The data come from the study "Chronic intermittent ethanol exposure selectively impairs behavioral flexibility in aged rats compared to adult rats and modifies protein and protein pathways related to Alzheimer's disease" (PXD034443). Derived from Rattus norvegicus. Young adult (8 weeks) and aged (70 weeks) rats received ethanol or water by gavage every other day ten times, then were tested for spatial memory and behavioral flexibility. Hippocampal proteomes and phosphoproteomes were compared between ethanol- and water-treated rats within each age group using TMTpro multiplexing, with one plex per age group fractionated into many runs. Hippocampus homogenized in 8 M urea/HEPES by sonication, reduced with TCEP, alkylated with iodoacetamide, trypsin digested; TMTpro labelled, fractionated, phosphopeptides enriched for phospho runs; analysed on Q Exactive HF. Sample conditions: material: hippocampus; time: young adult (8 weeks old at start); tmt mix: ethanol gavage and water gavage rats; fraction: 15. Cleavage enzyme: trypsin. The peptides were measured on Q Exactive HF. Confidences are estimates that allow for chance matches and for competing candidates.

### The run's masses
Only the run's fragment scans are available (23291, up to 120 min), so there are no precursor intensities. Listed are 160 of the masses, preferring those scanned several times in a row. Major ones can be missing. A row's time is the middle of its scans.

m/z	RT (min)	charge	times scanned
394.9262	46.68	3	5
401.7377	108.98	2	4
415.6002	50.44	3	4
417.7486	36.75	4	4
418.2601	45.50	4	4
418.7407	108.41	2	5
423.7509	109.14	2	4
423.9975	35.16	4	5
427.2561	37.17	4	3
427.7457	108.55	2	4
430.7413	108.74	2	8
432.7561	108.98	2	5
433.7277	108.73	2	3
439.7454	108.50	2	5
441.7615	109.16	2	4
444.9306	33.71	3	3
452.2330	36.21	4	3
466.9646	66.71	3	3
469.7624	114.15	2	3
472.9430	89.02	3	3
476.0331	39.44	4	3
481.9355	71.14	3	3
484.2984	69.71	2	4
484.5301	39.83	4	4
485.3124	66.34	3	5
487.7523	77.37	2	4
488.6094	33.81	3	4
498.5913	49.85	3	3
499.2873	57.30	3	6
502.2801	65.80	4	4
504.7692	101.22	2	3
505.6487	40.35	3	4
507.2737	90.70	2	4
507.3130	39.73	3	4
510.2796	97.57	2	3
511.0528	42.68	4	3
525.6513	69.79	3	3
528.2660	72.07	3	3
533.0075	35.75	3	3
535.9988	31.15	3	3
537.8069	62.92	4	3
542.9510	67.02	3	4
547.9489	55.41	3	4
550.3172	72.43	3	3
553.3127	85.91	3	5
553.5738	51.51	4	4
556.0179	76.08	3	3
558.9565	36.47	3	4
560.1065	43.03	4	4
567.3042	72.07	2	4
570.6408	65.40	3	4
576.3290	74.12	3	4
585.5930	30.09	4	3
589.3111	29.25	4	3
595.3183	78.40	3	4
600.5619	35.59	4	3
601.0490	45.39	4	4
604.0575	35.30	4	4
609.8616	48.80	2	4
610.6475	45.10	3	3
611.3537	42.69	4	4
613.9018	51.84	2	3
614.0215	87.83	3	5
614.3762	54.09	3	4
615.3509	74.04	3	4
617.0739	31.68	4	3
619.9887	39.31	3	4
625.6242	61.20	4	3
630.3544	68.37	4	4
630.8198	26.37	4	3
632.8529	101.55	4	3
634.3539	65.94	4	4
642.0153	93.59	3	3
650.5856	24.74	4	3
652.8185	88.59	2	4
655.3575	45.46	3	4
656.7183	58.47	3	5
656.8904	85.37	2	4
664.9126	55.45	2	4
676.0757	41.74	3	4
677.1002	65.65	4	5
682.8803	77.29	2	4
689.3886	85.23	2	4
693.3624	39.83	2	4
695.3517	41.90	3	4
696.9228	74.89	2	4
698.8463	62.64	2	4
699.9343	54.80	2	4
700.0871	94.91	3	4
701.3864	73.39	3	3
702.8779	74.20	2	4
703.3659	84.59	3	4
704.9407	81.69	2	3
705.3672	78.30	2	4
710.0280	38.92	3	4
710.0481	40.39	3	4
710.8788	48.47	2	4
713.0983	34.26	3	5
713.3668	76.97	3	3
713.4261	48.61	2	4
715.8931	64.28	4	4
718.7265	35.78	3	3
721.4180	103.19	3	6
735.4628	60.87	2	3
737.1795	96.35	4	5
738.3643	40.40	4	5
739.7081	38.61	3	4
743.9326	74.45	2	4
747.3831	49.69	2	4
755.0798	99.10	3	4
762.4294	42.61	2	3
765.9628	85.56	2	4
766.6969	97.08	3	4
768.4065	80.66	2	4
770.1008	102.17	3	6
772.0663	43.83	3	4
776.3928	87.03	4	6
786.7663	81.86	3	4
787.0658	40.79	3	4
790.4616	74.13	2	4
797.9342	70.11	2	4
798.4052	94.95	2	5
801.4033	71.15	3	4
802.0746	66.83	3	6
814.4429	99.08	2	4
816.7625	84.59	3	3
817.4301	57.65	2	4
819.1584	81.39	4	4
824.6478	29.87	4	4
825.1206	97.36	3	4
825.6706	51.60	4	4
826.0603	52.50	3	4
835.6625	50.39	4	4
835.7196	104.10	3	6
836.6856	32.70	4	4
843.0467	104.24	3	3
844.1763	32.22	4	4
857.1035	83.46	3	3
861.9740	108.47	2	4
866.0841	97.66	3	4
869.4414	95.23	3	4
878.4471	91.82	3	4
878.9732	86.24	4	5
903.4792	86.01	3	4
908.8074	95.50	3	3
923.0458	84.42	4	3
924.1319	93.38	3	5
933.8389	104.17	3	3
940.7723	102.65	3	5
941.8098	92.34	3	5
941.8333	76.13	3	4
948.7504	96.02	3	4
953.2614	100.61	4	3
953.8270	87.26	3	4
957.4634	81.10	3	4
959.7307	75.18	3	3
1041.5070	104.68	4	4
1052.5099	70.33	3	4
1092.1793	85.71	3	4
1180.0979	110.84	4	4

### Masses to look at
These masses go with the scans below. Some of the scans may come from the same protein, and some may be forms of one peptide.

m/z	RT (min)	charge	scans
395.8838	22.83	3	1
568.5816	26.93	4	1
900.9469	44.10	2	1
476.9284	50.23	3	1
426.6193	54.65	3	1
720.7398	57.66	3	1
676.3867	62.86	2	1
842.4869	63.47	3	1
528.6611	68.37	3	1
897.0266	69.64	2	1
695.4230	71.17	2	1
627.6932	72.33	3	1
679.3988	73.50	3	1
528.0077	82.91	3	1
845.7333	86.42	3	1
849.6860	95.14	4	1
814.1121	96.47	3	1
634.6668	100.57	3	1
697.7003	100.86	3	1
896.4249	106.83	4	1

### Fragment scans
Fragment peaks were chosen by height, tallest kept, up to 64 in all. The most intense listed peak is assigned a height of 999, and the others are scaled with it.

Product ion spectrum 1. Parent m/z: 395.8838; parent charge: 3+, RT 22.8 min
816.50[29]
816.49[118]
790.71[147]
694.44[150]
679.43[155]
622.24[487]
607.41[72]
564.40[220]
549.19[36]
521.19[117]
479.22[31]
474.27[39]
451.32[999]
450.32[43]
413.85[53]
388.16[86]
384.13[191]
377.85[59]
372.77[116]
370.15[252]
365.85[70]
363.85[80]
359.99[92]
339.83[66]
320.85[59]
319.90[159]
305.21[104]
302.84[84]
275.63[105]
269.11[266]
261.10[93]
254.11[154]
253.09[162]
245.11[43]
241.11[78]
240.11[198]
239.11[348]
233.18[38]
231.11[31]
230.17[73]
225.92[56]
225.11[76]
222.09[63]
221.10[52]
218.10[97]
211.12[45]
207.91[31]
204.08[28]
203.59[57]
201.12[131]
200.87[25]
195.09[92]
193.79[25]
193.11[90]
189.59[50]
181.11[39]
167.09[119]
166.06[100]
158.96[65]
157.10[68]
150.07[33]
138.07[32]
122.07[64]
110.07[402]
ID: THMHDLK(tmtpro)
P(correct): 98%
Source protein: Septin-5 (Septin5, Q9JJM9)
Annotated peaks: {"451.32": "y1", "564.40": "y2", "679.43": "y3", "816.49": "y4", "474.27": "y5(2+)", "239.11": "b2", "370.15": "b3", "254.11": "b4(2+)", "622.24": "b5", "221.10": "b2-H2O", "245.11": "b4-H2O(2+)", "211.12": "a2", "241.11": "int(HM-CO)", "253.09": "int(HD)", "269.11": "int(HM)", "384.13": "int(MHD)", "521.19": "int(HMHD)", "110.07": "Imm-H", "305.21": "intact tag"}

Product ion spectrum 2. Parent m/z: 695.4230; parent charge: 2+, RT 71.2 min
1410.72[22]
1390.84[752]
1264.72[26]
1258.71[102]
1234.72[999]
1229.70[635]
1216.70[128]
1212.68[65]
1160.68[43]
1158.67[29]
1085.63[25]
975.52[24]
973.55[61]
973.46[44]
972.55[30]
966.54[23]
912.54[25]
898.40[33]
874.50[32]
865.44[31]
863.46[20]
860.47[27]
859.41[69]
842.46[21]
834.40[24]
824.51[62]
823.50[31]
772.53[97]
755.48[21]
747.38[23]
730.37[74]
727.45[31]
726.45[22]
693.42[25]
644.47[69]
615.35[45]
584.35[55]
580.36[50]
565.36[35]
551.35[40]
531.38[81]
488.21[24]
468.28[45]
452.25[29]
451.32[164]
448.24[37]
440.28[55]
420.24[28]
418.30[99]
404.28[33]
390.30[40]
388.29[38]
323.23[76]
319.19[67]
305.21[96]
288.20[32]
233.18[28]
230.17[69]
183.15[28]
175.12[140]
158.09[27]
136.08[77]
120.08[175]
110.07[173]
ID: (tmtpro)-LLLQINSER
P(correct): 90%
Source protein: Huntingtin (Htt, P51111)
Annotated peaks: {"175.12": "y1", "972.55": "y8", "418.30": "b1", "531.38": "b2", "644.47": "b3", "772.53": "b4", "158.09": "y1-NH3", "488.21": "y4-NH3", "390.30": "a1", "305.21": "intact tag"}

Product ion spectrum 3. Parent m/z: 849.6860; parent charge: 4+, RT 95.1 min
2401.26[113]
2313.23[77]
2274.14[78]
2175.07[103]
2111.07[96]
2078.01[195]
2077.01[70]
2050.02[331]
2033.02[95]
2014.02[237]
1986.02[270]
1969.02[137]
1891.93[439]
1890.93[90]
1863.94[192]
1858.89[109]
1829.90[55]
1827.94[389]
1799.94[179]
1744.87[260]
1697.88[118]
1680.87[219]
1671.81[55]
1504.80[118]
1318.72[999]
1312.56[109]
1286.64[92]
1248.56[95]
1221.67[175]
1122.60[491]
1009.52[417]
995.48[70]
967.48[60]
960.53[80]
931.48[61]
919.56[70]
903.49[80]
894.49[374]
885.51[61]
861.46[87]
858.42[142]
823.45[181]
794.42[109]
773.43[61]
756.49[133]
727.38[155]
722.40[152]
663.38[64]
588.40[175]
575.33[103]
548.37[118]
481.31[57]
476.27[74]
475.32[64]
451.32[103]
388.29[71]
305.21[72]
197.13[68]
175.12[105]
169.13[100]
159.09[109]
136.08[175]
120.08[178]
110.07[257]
ID: (tmtpro)-M(ox)FQMHSDDK(tmtpro)FWPVLDATFVMVAR
P(correct): 98%
Source protein: Acyl-CoA thioesterase 9 (Acot9, Q5U2X8)
Annotated peaks: {"175.12": "y1", "476.27": "y4", "575.33": "y5", "722.40": "y6", "823.45": "y7", "894.49": "y8", "1009.52": "y9", "1122.60": "y10", "1221.67": "y11", "1318.72": "y12", "1504.80": "y13", "2401.26": "y18", "727.38": "b3", "858.42": "b4", "995.48": "b5", "1312.56": "b8", "1744.87": "b9", "1891.93": "b10", "2078.01": "b11", "2175.07": "b12", "2274.14": "b13", "794.42": "b4-CH4SO", "931.48": "b5-CH4SO", "1248.56": "b8-CH4SO", "1680.87": "b9-CH4SO", "1827.94": "b10-CH4SO", "2014.02": "b11-CH4SO", "2111.07": "b12-CH4SO", "967.48": "a5", "1863.94": "a10", "2050.02": "a11", "169.13": "int(PV-CO)", "197.13": "int(PV)", "110.07": "Imm-H", "120.08": "Imm-F", "159.09": "Imm-W", "305.21": "intact tag"}

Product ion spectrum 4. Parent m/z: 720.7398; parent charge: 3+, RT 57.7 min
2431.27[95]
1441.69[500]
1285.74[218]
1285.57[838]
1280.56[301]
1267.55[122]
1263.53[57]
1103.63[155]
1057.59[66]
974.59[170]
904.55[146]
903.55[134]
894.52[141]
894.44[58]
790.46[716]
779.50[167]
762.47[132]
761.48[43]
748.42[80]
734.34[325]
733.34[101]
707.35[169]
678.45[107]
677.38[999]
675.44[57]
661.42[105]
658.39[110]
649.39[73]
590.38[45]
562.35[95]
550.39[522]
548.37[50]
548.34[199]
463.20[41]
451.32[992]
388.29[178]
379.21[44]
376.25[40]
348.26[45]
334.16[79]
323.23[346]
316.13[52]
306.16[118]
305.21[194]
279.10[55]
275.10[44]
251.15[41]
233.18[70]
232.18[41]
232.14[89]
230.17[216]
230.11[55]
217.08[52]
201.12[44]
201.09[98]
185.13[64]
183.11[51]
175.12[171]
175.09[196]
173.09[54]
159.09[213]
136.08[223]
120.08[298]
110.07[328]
ID: DK(tmtpro)EIIAEYDTQVK(tmtpro)
P(correct): 99%
Source protein: SLIT-ROBO Rho GTPase-activating protein 2 (Srgap2, D4A208)
Annotated peaks: {"451.32": "y1", "550.39": "y2", "678.45": "y3", "779.50": "y4", "894.52": "y5", "1057.59": "y6", "548.34": "b2", "677.38": "b3", "790.46": "b4", "903.55": "b5", "974.59": "b6", "1103.63": "b7", "661.42": "y3-NH3", "762.47": "y4-NH3", "649.39": "a3", "173.09": "int(AE-CO)", "185.13": "int(IA)", "201.09": "int(AE)", "217.08": "int(DT)", "230.11": "int(TQ)", "279.10": "int(YD)", "562.35": "int(K(tmtpro)E)", "675.44": "int(K(tmtpro)EI)", "136.08": "Imm-Y", "305.21": "intact tag", "904.55": "b5 isotope"}

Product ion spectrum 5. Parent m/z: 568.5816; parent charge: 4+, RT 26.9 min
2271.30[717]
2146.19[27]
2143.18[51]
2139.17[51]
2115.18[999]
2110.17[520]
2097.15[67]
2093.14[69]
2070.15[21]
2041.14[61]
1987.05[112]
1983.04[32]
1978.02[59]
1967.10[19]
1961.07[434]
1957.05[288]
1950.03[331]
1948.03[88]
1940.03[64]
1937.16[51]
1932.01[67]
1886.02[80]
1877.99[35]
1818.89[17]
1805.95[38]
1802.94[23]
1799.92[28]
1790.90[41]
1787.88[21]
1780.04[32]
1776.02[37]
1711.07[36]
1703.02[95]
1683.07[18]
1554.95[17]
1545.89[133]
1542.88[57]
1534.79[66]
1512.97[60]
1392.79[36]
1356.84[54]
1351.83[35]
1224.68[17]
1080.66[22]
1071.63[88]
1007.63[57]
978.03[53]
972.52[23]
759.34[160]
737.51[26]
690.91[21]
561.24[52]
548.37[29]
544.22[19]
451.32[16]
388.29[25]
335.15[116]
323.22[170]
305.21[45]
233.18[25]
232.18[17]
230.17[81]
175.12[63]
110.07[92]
ID: (tmtpro)-K(tmtpro)AGSQK(tmtpro)PTPEC(cam)R
P(correct): 90%
Source protein: Neuronal tyrosine-phosphorylated phosphoinositide-3-kinase adaptor 1 (Nyap1, D3ZDP7)
Annotated peaks: {"175.12": "y1", "335.15": "y2", "561.24": "y4", "759.34": "y6", "1534.79": "y11", "737.51": "b1", "1080.66": "b5", "1512.97": "b6", "1711.07": "b8", "1937.16": "b10", "544.22": "y4-NH3", "1683.07": "a8", "2271.30": "prec", "305.21": "intact tag"}

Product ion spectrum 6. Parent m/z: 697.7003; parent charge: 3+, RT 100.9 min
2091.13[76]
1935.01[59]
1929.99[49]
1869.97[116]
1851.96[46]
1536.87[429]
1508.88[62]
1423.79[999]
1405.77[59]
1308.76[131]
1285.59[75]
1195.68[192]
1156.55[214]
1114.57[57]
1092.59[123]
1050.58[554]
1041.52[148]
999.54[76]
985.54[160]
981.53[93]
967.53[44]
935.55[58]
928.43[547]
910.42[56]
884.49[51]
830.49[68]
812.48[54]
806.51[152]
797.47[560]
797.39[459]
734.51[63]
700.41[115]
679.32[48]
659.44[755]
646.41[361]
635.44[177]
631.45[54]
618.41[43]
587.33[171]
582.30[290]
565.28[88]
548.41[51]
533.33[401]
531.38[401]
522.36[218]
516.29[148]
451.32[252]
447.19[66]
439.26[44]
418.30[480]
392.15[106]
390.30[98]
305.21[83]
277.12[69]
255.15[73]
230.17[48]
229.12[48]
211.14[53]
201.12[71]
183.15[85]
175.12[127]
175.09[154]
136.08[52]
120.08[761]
ID: (tmtpro)-ILQFEDIMTNPFYR
P(correct): 99%
Source protein: Sorting nexin 25 (Snx25, A0A8I5ZS17)
Annotated peaks: {"175.12": "y1", "582.30": "y4", "797.39": "y6", "928.43": "y7", "1041.52": "y8", "1156.55": "y9", "1285.59": "y10", "418.30": "b1", "531.38": "b2", "659.44": "b3", "806.51": "b4", "935.55": "b5", "1050.58": "b6", "565.28": "y4-NH3", "679.32": "y5-NH3", "910.42": "y7-H2O", "390.30": "a1", "631.45": "a3", "201.12": "int(DI-CO)", "229.12": "int(DI)", "277.12": "int(FE)", "392.15": "int(FED)", "120.08": "Imm-F", "136.08": "Imm-Y", "305.21": "intact tag"}

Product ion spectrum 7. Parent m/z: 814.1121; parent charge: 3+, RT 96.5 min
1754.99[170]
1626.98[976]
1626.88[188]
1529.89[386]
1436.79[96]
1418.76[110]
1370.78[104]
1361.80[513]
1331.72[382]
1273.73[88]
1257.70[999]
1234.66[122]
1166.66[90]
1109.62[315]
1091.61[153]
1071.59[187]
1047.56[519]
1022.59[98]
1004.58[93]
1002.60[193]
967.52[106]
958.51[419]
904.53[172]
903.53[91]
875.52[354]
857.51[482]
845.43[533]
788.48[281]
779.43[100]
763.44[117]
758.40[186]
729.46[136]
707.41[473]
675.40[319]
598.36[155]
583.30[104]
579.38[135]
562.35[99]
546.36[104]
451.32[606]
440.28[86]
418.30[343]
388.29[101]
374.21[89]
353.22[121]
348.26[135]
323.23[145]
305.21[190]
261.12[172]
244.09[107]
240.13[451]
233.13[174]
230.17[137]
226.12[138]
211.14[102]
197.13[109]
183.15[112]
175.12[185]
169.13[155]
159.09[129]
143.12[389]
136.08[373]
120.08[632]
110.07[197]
ID: (tmtpro)-IQELSFSPYLISC(cam)PVINR
P(correct): 99%
Source protein: Huntingtin (Htt, P51111)
Annotated peaks: {"175.12": "y1", "598.36": "y5", "758.40": "y6", "845.43": "y7", "958.51": "y8", "1071.59": "y9", "1234.66": "y10", "1331.72": "y11", "1418.76": "y12", "418.30": "b1", "546.36": "b2", "675.40": "b3", "788.48": "b4", "875.52": "b5", "1022.59": "b6", "1109.62": "b7", "857.51": "b5-H2O", "1004.58": "b6-H2O", "1091.61": "b7-H2O", "374.21": "int(PYL)", "120.08": "Imm-F", "136.08": "Imm-Y", "305.21": "intact tag"}

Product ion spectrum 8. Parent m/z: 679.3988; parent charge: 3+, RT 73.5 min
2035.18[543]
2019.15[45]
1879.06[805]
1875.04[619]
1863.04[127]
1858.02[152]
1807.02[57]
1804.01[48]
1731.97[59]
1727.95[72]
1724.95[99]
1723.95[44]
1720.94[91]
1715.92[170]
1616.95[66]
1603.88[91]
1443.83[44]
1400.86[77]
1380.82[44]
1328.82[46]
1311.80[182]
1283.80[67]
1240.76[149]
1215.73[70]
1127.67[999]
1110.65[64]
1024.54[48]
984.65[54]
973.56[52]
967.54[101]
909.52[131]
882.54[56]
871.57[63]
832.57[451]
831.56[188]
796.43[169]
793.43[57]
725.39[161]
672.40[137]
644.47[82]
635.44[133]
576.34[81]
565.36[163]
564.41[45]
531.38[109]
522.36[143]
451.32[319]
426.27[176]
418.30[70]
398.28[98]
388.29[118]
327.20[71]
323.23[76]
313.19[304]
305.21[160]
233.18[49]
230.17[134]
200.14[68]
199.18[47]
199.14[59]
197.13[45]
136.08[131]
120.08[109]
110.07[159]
ID: (tmtpro)-DRLPLLDIAC(cam)NK(tmtpro)
P(correct): 99%
Source protein: Phytanoyl-CoA hydroxylase-interacting protein (Phyhip, Q568Z9)
Annotated peaks: {"451.32": "y1", "565.36": "y2", "725.39": "y3", "796.43": "y4", "909.52": "y5", "1024.54": "y6", "1616.95": "y11", "576.34": "b2", "1127.67": "b7", "1240.76": "b8", "1311.80": "b9", "793.43": "b11(2+)", "672.40": "b3-NH3", "882.54": "b5-NH3", "1110.65": "b7-NH3", "1283.80": "a9", "305.21": "intact tag"}

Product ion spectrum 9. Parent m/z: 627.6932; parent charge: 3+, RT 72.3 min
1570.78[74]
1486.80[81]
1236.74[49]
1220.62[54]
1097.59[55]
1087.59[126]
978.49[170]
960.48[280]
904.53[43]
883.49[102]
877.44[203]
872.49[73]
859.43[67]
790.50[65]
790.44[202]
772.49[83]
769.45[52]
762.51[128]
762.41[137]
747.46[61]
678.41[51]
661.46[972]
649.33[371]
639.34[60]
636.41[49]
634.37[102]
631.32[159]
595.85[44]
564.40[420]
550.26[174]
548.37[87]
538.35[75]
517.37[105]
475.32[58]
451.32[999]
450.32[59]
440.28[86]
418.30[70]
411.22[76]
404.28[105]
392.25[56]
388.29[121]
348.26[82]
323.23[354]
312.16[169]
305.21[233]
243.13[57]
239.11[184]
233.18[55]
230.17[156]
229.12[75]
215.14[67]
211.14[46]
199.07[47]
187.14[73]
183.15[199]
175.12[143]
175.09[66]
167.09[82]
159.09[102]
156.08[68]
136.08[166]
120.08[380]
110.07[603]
ID: HTPDVVLDTLEPLK(tmtpro)
P(correct): 99%
Source protein: SLIT-ROBO Rho GTPase-activating protein 2 (Srgap2, D4A208)
Annotated peaks: {"451.32": "y1", "564.40": "y2", "661.46": "y3", "790.50": "y4", "239.11": "b2", "550.26": "b5", "649.33": "b6", "762.41": "b7", "877.44": "b8", "978.49": "b9", "1220.62": "b11", "772.49": "y4-H2O", "631.32": "b6-H2O", "859.43": "b8-H2O", "960.48": "b9-H2O", "183.15": "int(PL-CO)", "187.14": "int(TL-CO)", "211.14": "int(PL)", "215.14": "int(TL)", "229.12": "int(LD)", "243.13": "int(LE)", "312.16": "int(PDV)", "411.22": "int(PDVV)", "639.34": "int(PDVVLD)", "110.07": "Imm-H", "305.21": "intact tag"}

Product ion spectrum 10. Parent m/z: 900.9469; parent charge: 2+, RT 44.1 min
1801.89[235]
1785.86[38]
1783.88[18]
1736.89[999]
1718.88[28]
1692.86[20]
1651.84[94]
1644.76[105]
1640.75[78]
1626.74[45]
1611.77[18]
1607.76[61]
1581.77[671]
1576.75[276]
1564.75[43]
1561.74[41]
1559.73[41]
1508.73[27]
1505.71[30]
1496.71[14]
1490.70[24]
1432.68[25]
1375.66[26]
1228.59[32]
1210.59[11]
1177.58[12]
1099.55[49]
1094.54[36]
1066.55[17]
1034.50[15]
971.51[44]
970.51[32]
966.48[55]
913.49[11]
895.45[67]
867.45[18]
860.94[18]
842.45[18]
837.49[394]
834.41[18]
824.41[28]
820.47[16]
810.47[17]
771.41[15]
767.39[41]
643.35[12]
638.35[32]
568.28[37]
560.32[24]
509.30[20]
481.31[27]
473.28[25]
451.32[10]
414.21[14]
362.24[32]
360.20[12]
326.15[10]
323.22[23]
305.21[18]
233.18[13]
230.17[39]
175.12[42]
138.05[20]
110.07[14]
ID: (tmtpro)-GFEEGAAQM(ox)SLGQR
P(correct): 90%
Source protein: Peptidyl-prolyl cis-trans isomerase FKBP1B (Fkbp1b, P97534)
Annotated peaks: {"175.12": "y1", "360.20": "y3", "473.28": "y4", "560.32": "y5", "1034.50": "y10", "362.24": "b1", "509.30": "b2", "638.35": "b3", "767.39": "b4", "824.41": "b5", "895.45": "b6", "966.48": "b7", "1094.54": "b8", "643.35": "y6-CH4SO", "771.41": "y7-CH4SO", "842.45": "y8-CH4SO", "913.49": "y9-CH4SO", "970.51": "y10-CH4SO", "1099.55": "y11-CH4SO", "1228.59": "y12-CH4SO", "1375.66": "y13-CH4SO", "1177.58": "b9-CH4SO", "481.31": "a2", "867.45": "a6", "1066.55": "a8", "305.21": "intact tag"}

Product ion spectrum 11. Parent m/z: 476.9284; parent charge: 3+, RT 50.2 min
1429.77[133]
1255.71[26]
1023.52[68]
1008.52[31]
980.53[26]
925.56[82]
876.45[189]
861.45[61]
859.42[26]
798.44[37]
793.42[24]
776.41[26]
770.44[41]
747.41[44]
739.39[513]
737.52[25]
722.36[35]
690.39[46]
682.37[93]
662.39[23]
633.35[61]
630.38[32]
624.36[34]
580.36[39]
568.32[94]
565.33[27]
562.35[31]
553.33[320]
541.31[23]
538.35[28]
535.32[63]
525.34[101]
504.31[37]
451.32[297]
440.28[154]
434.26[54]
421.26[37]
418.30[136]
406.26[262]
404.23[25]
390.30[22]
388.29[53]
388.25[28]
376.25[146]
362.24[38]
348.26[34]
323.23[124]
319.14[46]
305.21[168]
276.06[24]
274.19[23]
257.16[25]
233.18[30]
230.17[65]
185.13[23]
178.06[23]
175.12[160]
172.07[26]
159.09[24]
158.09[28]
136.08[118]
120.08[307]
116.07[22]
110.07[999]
ID: (tmtpro)-TFHGNFFVR
P(correct): 99%
Source protein: SEC24 homolog B, COPII coat complex component (Sec24b, A0ABK0LR69)
Annotated peaks: {"175.12": "y1", "274.19": "y2", "421.26": "y3", "568.32": "y4", "682.37": "y5", "739.39": "y6", "876.45": "y7", "1023.52": "y8", "406.26": "b1", "553.33": "b2", "690.39": "b3", "747.41": "b4", "861.45": "b5", "1008.52": "b6", "158.09": "y1-NH3", "257.16": "y2-NH3", "404.23": "y3-NH3", "722.36": "y6-NH3", "859.42": "y7-NH3", "535.32": "b2-H2O", "525.34": "a2", "662.39": "a3", "980.53": "a6", "172.07": "int(GN)", "319.14": "int(GNF)", "110.07": "Imm-H", "120.08": "Imm-F", "305.21": "intact tag"}

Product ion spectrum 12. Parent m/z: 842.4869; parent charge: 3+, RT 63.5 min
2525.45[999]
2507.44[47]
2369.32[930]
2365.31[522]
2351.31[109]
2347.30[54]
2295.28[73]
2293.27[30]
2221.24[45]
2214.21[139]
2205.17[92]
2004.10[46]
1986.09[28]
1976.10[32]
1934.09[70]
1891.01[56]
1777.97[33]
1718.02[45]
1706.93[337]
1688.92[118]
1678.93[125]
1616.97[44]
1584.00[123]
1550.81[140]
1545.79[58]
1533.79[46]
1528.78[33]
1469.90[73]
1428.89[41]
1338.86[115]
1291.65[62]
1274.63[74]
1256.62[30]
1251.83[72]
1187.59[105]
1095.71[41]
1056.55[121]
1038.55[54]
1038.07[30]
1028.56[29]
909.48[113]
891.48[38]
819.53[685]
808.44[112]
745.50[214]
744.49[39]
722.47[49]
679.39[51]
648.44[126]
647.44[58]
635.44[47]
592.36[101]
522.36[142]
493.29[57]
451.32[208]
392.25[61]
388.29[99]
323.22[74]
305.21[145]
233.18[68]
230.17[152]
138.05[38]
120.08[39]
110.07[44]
ID: (tmtpro)-STVSETFMSK(tmtpro)PSIAK(tmtpro)
P(correct): 99%
Source protein: SLIT-ROBO Rho GTPase-activating protein 2 (Srgap2, D4A208)
Annotated peaks: {"451.32": "y1", "522.36": "y2", "635.44": "y3", "722.47": "y4", "819.53": "y5", "1251.83": "y6", "1338.86": "y7", "1469.90": "y8", "1616.97": "y9", "1718.02": "y10", "1934.09": "y12", "392.25": "b1", "493.29": "b2", "592.36": "b3", "679.39": "b4", "808.44": "b5", "909.48": "b6", "1056.55": "b7", "1187.59": "b8", "1274.63": "b9", "1706.93": "b10", "1891.01": "b12", "2004.10": "b13", "1038.07": "b14(2+)", "891.48": "b6-H2O", "1038.55": "b7-H2O", "1256.62": "b9-H2O", "1688.92": "b10-H2O", "1986.09": "b13-H2O", "1028.56": "a7", "1678.93": "a10", "1976.10": "a13", "2525.45": "prec", "120.08": "Imm-F", "305.21": "intact tag"}

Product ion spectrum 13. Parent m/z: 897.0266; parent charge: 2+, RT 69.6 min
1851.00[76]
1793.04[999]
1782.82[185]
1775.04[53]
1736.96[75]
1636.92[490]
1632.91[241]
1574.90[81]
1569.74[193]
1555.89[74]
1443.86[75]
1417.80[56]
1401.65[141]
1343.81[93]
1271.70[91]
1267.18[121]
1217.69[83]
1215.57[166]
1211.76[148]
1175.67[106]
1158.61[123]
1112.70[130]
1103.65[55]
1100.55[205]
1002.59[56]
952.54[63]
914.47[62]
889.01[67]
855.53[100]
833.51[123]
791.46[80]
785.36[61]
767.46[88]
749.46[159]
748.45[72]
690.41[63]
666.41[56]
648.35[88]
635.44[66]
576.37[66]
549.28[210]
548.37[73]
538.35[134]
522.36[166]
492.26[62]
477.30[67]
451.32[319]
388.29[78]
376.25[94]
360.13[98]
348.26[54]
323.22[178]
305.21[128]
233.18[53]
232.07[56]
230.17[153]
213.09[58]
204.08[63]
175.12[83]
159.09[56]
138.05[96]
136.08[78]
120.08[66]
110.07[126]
ID: (tmtpro)-ATVNTFGYIAK(tmtpro)
P(correct): 99%
Source protein: Splicing factor 3B subunit 1 (Sf3b1, G3V7T6)
Annotated peaks: {"451.32": "y1", "522.36": "y2", "635.44": "y3", "855.53": "y5", "1002.59": "y6", "1103.65": "y7", "1217.69": "y8", "1417.80": "y10", "376.25": "b1", "477.30": "b2", "576.37": "b3", "690.41": "b4", "791.46": "b5", "1158.61": "b8", "1271.70": "b9", "348.26": "a1", "548.37": "a3", "1793.04": "prec", "120.08": "Imm-F", "136.08": "Imm-Y", "305.21": "intact tag"}
Probably co-isolated: (tmtpro)-K(tmtpro)FVEVMTEYNATQSK(tmtpro), charge 3, m/z 896.50; its peaks: y2 538.35, y3 666.41, y4 767.46, y6 952.54, b4 1112.70, b5 1211.76, b7 1443.86

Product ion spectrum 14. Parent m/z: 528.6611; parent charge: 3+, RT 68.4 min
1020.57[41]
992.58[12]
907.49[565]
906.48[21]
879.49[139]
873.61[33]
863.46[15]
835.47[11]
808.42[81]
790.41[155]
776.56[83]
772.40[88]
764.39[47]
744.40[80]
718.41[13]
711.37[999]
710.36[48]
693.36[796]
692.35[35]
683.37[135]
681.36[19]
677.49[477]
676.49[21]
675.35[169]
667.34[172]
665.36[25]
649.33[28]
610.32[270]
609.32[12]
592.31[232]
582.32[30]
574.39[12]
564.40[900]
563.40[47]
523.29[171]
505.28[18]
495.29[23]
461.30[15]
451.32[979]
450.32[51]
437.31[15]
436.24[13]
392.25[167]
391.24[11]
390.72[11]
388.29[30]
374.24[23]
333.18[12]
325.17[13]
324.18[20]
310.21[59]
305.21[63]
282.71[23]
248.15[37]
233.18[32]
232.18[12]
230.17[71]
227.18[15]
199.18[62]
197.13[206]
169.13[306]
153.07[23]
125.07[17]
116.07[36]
ID: (tmtpro)-SMSTPVILK(tmtpro)
P(correct): 99%
Source protein: Acyl-CoA thioesterase 9 (Acot9, Q5U2X8)
Annotated peaks: {"451.32": "y1", "564.40": "y2", "282.71": "y2(2+)", "677.49": "y3", "776.56": "y4", "873.61": "y5", "437.31": "y5(2+)", "392.25": "b1", "523.29": "b2", "610.32": "b3", "711.37": "b4", "808.42": "b5", "907.49": "b6", "1020.57": "b7", "505.28": "b2-H2O", "592.31": "b3-H2O", "693.36": "b4-H2O", "790.41": "b5-H2O", "495.29": "a2", "582.32": "a3", "683.37": "a4", "879.49": "a6", "992.58": "a7", "169.13": "int(PV-CO)", "197.13": "int(PV)", "199.18": "int(IL-CO)", "227.18": "int(IL)", "310.21": "int(PVI)", "305.21": "intact tag"}

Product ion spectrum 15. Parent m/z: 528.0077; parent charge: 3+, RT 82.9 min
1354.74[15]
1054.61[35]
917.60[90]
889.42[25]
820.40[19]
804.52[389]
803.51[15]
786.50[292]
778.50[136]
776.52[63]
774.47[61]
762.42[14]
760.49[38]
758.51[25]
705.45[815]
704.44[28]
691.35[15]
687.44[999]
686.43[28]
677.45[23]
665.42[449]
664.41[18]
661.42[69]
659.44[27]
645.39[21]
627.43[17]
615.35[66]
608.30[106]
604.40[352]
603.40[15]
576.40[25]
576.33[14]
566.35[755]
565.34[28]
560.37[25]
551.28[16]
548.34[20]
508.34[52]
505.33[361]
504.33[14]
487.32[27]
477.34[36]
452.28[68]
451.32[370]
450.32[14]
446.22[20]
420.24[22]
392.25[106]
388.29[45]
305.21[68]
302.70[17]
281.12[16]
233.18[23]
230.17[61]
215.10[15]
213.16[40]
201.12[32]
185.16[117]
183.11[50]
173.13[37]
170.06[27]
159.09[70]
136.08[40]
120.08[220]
ID: (tmtpro)-SIVTVLVDK(tmtpro)
P(correct): 99%
Source protein: Acyl-CoA thioesterase 9 (Acot9, Q5U2X8)
Annotated peaks: {"451.32": "y1", "566.35": "y2", "665.42": "y3", "778.50": "y4", "392.25": "b1", "505.33": "b2", "604.40": "b3", "705.45": "b4", "804.52": "b5", "917.60": "b6", "548.34": "y2-H2O", "760.49": "y4-H2O", "487.32": "b2-H2O", "687.44": "b4-H2O", "786.50": "b5-H2O", "477.34": "a2", "576.40": "a3", "677.45": "a4", "776.52": "a5", "173.13": "int(VT-CO)", "183.11": "int(VT-H2O)", "185.16": "int(IV-CO)", "201.12": "int(VT)", "213.16": "int(IV)", "215.10": "int(VD)", "305.21": "intact tag"}

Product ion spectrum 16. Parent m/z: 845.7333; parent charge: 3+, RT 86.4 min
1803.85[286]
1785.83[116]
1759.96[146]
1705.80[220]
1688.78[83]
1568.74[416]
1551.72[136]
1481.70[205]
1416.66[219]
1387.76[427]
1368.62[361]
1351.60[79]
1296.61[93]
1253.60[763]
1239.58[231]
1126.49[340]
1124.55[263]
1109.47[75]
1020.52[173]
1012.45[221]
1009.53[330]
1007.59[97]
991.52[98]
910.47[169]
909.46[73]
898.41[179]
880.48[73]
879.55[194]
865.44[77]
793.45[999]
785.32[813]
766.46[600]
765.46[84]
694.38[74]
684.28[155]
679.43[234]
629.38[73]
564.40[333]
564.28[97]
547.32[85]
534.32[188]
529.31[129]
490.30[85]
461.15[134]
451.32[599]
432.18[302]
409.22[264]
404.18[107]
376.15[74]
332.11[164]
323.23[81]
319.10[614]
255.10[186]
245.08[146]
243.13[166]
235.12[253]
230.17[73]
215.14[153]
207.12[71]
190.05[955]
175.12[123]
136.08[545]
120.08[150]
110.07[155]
ID: (ac)-M(ox)ELLSTPHSIEINNITC(cam)DSFR
P(correct): 99%
Source protein: Phytanoyl-CoA hydroxylase-interacting protein (Phyhip, Q568Z9)
Annotated peaks: {"175.12": "y1", "409.22": "y3", "684.28": "y5", "785.32": "y6", "898.41": "y7", "1012.45": "y8", "1126.49": "y9", "1239.58": "y10", "1368.62": "y11", "1481.70": "y12", "1568.74": "y13", "1705.80": "y14", "190.05": "b1", "319.10": "b2", "432.18": "b3", "1296.61": "b11", "1109.47": "y9-NH3", "1351.60": "y11-NH3", "1551.72": "y13-NH3", "1688.78": "y14-NH3", "1785.83": "y15-NH3", "255.10": "b2-CH4SO", "404.18": "a3", "207.12": "int(PH-CO)", "215.14": "int(IT)", "235.12": "int(PH)", "243.13": "int(EL)", "564.28": "int(PHSIE)", "110.07": "Imm-H", "120.08": "Imm-F"}

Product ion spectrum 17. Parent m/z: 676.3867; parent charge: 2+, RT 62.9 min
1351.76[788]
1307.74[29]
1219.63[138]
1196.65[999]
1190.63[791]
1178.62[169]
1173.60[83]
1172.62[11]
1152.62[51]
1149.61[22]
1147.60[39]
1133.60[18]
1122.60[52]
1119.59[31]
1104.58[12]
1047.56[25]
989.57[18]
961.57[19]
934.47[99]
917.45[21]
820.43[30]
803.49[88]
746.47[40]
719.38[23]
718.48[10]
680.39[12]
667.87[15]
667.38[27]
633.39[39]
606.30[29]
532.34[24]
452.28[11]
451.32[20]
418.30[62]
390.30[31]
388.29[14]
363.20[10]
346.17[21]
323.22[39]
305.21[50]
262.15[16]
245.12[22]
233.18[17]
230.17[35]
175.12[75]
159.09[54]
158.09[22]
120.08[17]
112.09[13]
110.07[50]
ID: (tmtpro)-INTLGWTSR
P(correct): 99%
Source protein: Huntingtin (Htt, P51111)
Annotated peaks: {"175.12": "y1", "262.15": "y2", "363.20": "y3", "606.30": "y5", "719.38": "y6", "820.43": "y7", "934.47": "y8", "418.30": "b1", "532.34": "b2", "633.39": "b3", "746.47": "b4", "803.49": "b5", "989.57": "b6", "158.09": "y1-NH3", "245.12": "y2-NH3", "346.17": "y3-NH3", "917.45": "y8-NH3", "390.30": "a1", "718.48": "a4", "961.57": "a6", "667.38": "prec-H2O(2+)", "667.87": "prec-NH3(2+)", "1351.76": "prec", "112.09": "Imm-R-NH3", "159.09": "Imm-W", "305.21": "intact tag"}

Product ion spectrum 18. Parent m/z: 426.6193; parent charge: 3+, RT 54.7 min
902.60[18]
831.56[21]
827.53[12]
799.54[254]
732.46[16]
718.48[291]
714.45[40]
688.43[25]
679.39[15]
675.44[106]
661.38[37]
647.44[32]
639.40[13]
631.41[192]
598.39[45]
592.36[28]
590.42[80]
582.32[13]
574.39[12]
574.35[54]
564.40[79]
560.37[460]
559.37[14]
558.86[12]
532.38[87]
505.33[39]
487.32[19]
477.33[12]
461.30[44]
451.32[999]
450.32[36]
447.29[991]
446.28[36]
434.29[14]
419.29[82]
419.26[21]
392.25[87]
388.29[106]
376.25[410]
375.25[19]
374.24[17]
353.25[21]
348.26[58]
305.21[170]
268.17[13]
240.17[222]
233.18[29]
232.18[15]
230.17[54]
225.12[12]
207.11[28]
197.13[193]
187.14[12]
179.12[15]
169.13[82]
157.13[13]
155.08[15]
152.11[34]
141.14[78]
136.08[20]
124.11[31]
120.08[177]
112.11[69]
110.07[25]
ID: (tmtpro)-AALVAPK(tmtpro)
P(correct): 60%
Close rivals: (tmtpro)-AALAVPK(tmtpro) (prob. 20%)
Source protein: Uncharacterized protein (ENSRNOG00000067067, A0A8I6GEF2), if the peptide is right
Annotated peaks under the best match: {"451.32": "y1", "718.48": "y4", "831.56": "y5", "902.60": "y6", "376.25": "b1", "447.29": "b2", "560.37": "b3", "827.53": "b6", "434.29": "y1-NH3", "348.26": "a1", "419.29": "a2", "532.38": "a3", "799.54": "a6", "268.17": "int(VAP)", "305.21": "intact tag"}

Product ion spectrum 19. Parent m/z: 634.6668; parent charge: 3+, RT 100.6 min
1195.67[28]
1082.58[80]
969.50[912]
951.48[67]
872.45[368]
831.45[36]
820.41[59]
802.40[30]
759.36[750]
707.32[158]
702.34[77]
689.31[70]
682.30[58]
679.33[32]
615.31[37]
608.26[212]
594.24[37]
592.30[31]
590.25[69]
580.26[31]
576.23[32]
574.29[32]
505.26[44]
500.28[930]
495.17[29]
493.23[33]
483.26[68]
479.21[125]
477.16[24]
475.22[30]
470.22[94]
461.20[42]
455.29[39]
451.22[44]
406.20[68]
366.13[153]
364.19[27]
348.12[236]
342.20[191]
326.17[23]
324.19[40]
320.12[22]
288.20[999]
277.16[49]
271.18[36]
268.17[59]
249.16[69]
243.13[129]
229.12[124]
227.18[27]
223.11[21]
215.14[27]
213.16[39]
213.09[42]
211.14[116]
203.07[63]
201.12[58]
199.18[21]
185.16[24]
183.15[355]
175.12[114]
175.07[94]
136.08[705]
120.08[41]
ID: DSYIEVLLPLGSDPDLR
P(correct): 99%
Source protein: Acyl-CoA thioesterase 9 (Acot9, Q5U2X8)
Annotated peaks: {"175.12": "y1", "288.20": "y2", "500.28": "y4", "615.31": "y5", "702.34": "y6", "759.36": "y7", "872.45": "y8", "969.50": "y9", "1082.58": "y10", "1195.67": "y11", "203.07": "b2", "366.13": "b3", "479.21": "b4", "608.26": "b5", "707.32": "b6", "820.41": "b7", "271.18": "y2-NH3", "483.26": "y4-NH3", "951.48": "y9-H2O", "348.12": "b3-H2O", "461.20": "b4-H2O", "590.25": "b5-H2O", "689.31": "b6-H2O", "802.40": "b7-H2O", "175.07": "a2", "451.22": "a4", "580.26": "a5", "679.33": "a6", "183.15": "int(LP-CO)", "185.16": "int(VL-CO)", "199.18": "int(LL-CO)", "201.12": "int(EV-CO)", "211.14": "int(LP)", "213.09": "int(DP)", "213.16": "int(VL)", "215.14": "int(IE-CO)", "227.18": "int(LL)", "229.12": "int(EV)", "243.13": "int(IE)", "249.16": "int(YI-CO)", "268.17": "int(PLG)", "277.16": "int(YI)", "324.19": "int(IEV-H2O)", "326.17": "int(PDL)", "342.20": "int(IEV)", "364.19": "int(SYI)", "406.20": "int(YIE)", "455.29": "int(IEVL)", "470.22": "int(PLGSD)", "493.23": "int(SYIE)", "505.26": "int(YIEV)", "136.08": "Imm-Y"}

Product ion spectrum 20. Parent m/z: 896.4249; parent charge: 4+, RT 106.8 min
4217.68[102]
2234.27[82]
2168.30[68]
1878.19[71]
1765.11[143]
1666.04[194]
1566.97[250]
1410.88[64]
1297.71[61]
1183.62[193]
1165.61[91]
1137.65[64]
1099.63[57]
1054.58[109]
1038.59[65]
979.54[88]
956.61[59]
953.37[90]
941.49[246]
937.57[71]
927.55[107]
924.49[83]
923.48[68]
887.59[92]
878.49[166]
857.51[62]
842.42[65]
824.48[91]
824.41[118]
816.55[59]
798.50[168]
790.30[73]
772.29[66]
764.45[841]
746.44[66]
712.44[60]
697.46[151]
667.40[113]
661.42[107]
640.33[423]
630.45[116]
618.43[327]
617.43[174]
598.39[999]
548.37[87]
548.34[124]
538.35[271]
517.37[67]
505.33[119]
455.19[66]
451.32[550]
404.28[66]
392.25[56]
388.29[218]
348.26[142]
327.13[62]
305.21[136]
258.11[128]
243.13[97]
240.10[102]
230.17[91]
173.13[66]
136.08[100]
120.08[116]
ID: EQSQMDAYTSDEQESLEVAIQC(cam)LETVFK(tmtpro)
P(correct): 90%
Source protein: Small glutamine-rich tetratricopeptide repeat-containing protein beta (Sgtb, Q80W98)
Annotated peaks: {"451.32": "y1", "598.39": "y2", "697.46": "y3", "798.50": "y4", "927.55": "y5", "258.11": "b2", "790.30": "b7", "953.37": "b8", "240.10": "b2-H2O", "327.13": "b3-H2O", "455.19": "b4-H2O", "772.29": "b7-H2O", "120.08": "Imm-F", "136.08": "Imm-Y", "305.21": "intact tag"}

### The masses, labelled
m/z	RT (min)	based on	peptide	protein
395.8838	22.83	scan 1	THMHDLK(tmtpro)	Septin5
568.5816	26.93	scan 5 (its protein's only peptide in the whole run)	(tmtpro)-K(tmtpro)AGSQK(tmtpro)PTPEC(cam)R	Nyap1 (rests on one peptide)
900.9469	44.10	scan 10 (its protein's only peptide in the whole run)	(tmtpro)-GFEEGAAQM(ox)SLGQR	Fkbp1b (rests on one peptide)
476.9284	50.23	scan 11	(tmtpro)-TFHGNFFVR	Sec24b
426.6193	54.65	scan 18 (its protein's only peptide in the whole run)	(tmtpro)-AALVAPK(tmtpro) (uncertain)	Uncharacterized protein (A0A8I6GEF2), if the peptide is right (rests on one peptide)
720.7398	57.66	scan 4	DK(tmtpro)EIIAEYDTQVK(tmtpro)	Srgap2
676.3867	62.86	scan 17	(tmtpro)-INTLGWTSR	Htt
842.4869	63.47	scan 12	(tmtpro)-STVSETFMSK(tmtpro)PSIAK(tmtpro)	Srgap2
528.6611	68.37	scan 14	(tmtpro)-SMSTPVILK(tmtpro)	Acot9
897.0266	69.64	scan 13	(tmtpro)-ATVNTFGYIAK(tmtpro)	Sf3b1
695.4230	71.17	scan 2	(tmtpro)-LLLQINSER	Htt
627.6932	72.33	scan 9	HTPDVVLDTLEPLK(tmtpro)	Srgap2
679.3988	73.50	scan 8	(tmtpro)-DRLPLLDIAC(cam)NK(tmtpro)	Phyhip
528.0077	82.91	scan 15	(tmtpro)-SIVTVLVDK(tmtpro)	Acot9
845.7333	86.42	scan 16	(ac)-M(ox)ELLSTPHSIEINNITC(cam)DSFR	Phyhip
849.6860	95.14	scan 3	(tmtpro)-M(ox)FQMHSDDK(tmtpro)FWPVLDATFVMVAR	Acot9
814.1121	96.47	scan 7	(tmtpro)-IQELSFSPYLISC(cam)PVINR	Htt
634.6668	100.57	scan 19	DSYIEVLLPLGSDPDLR	Acot9
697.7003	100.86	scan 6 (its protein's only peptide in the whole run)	(tmtpro)-ILQFEDIMTNPFYR	Snx25 (rests on one peptide)
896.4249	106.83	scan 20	EQSQMDAYTSDEQESLEVAIQC(cam)LETVFK(tmtpro)	Sgtb

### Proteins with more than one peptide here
- Scans 2, 7 and 17: 3 peptides of Huntingtin (Htt, P51111). These scans cover residues 1667-1684, 2421-2429 and 2565-2573 of its 3110 residues.
- Scans 3, 14, 15 and 19: 4 peptides of Acyl-CoA thioesterase 9 (Acot9, Q5U2X8). These scans cover residues 84-100, 142-150, 184-206 and 424-432 of its 439 residues.
- Scans 4, 9 and 12: 3 peptides of SLIT-ROBO Rho GTPase-activating protein 2 (Srgap2, D4A208). These scans cover residues 10-22, 424-438 and 968-981 of its 1071 residues.
- Scans 8 and 16: 2 peptides of Phytanoyl-CoA hydroxylase-interacting protein (Phyhip, Q568Z9). These scans cover residues 1-21 and 252-263 of its 330 residues.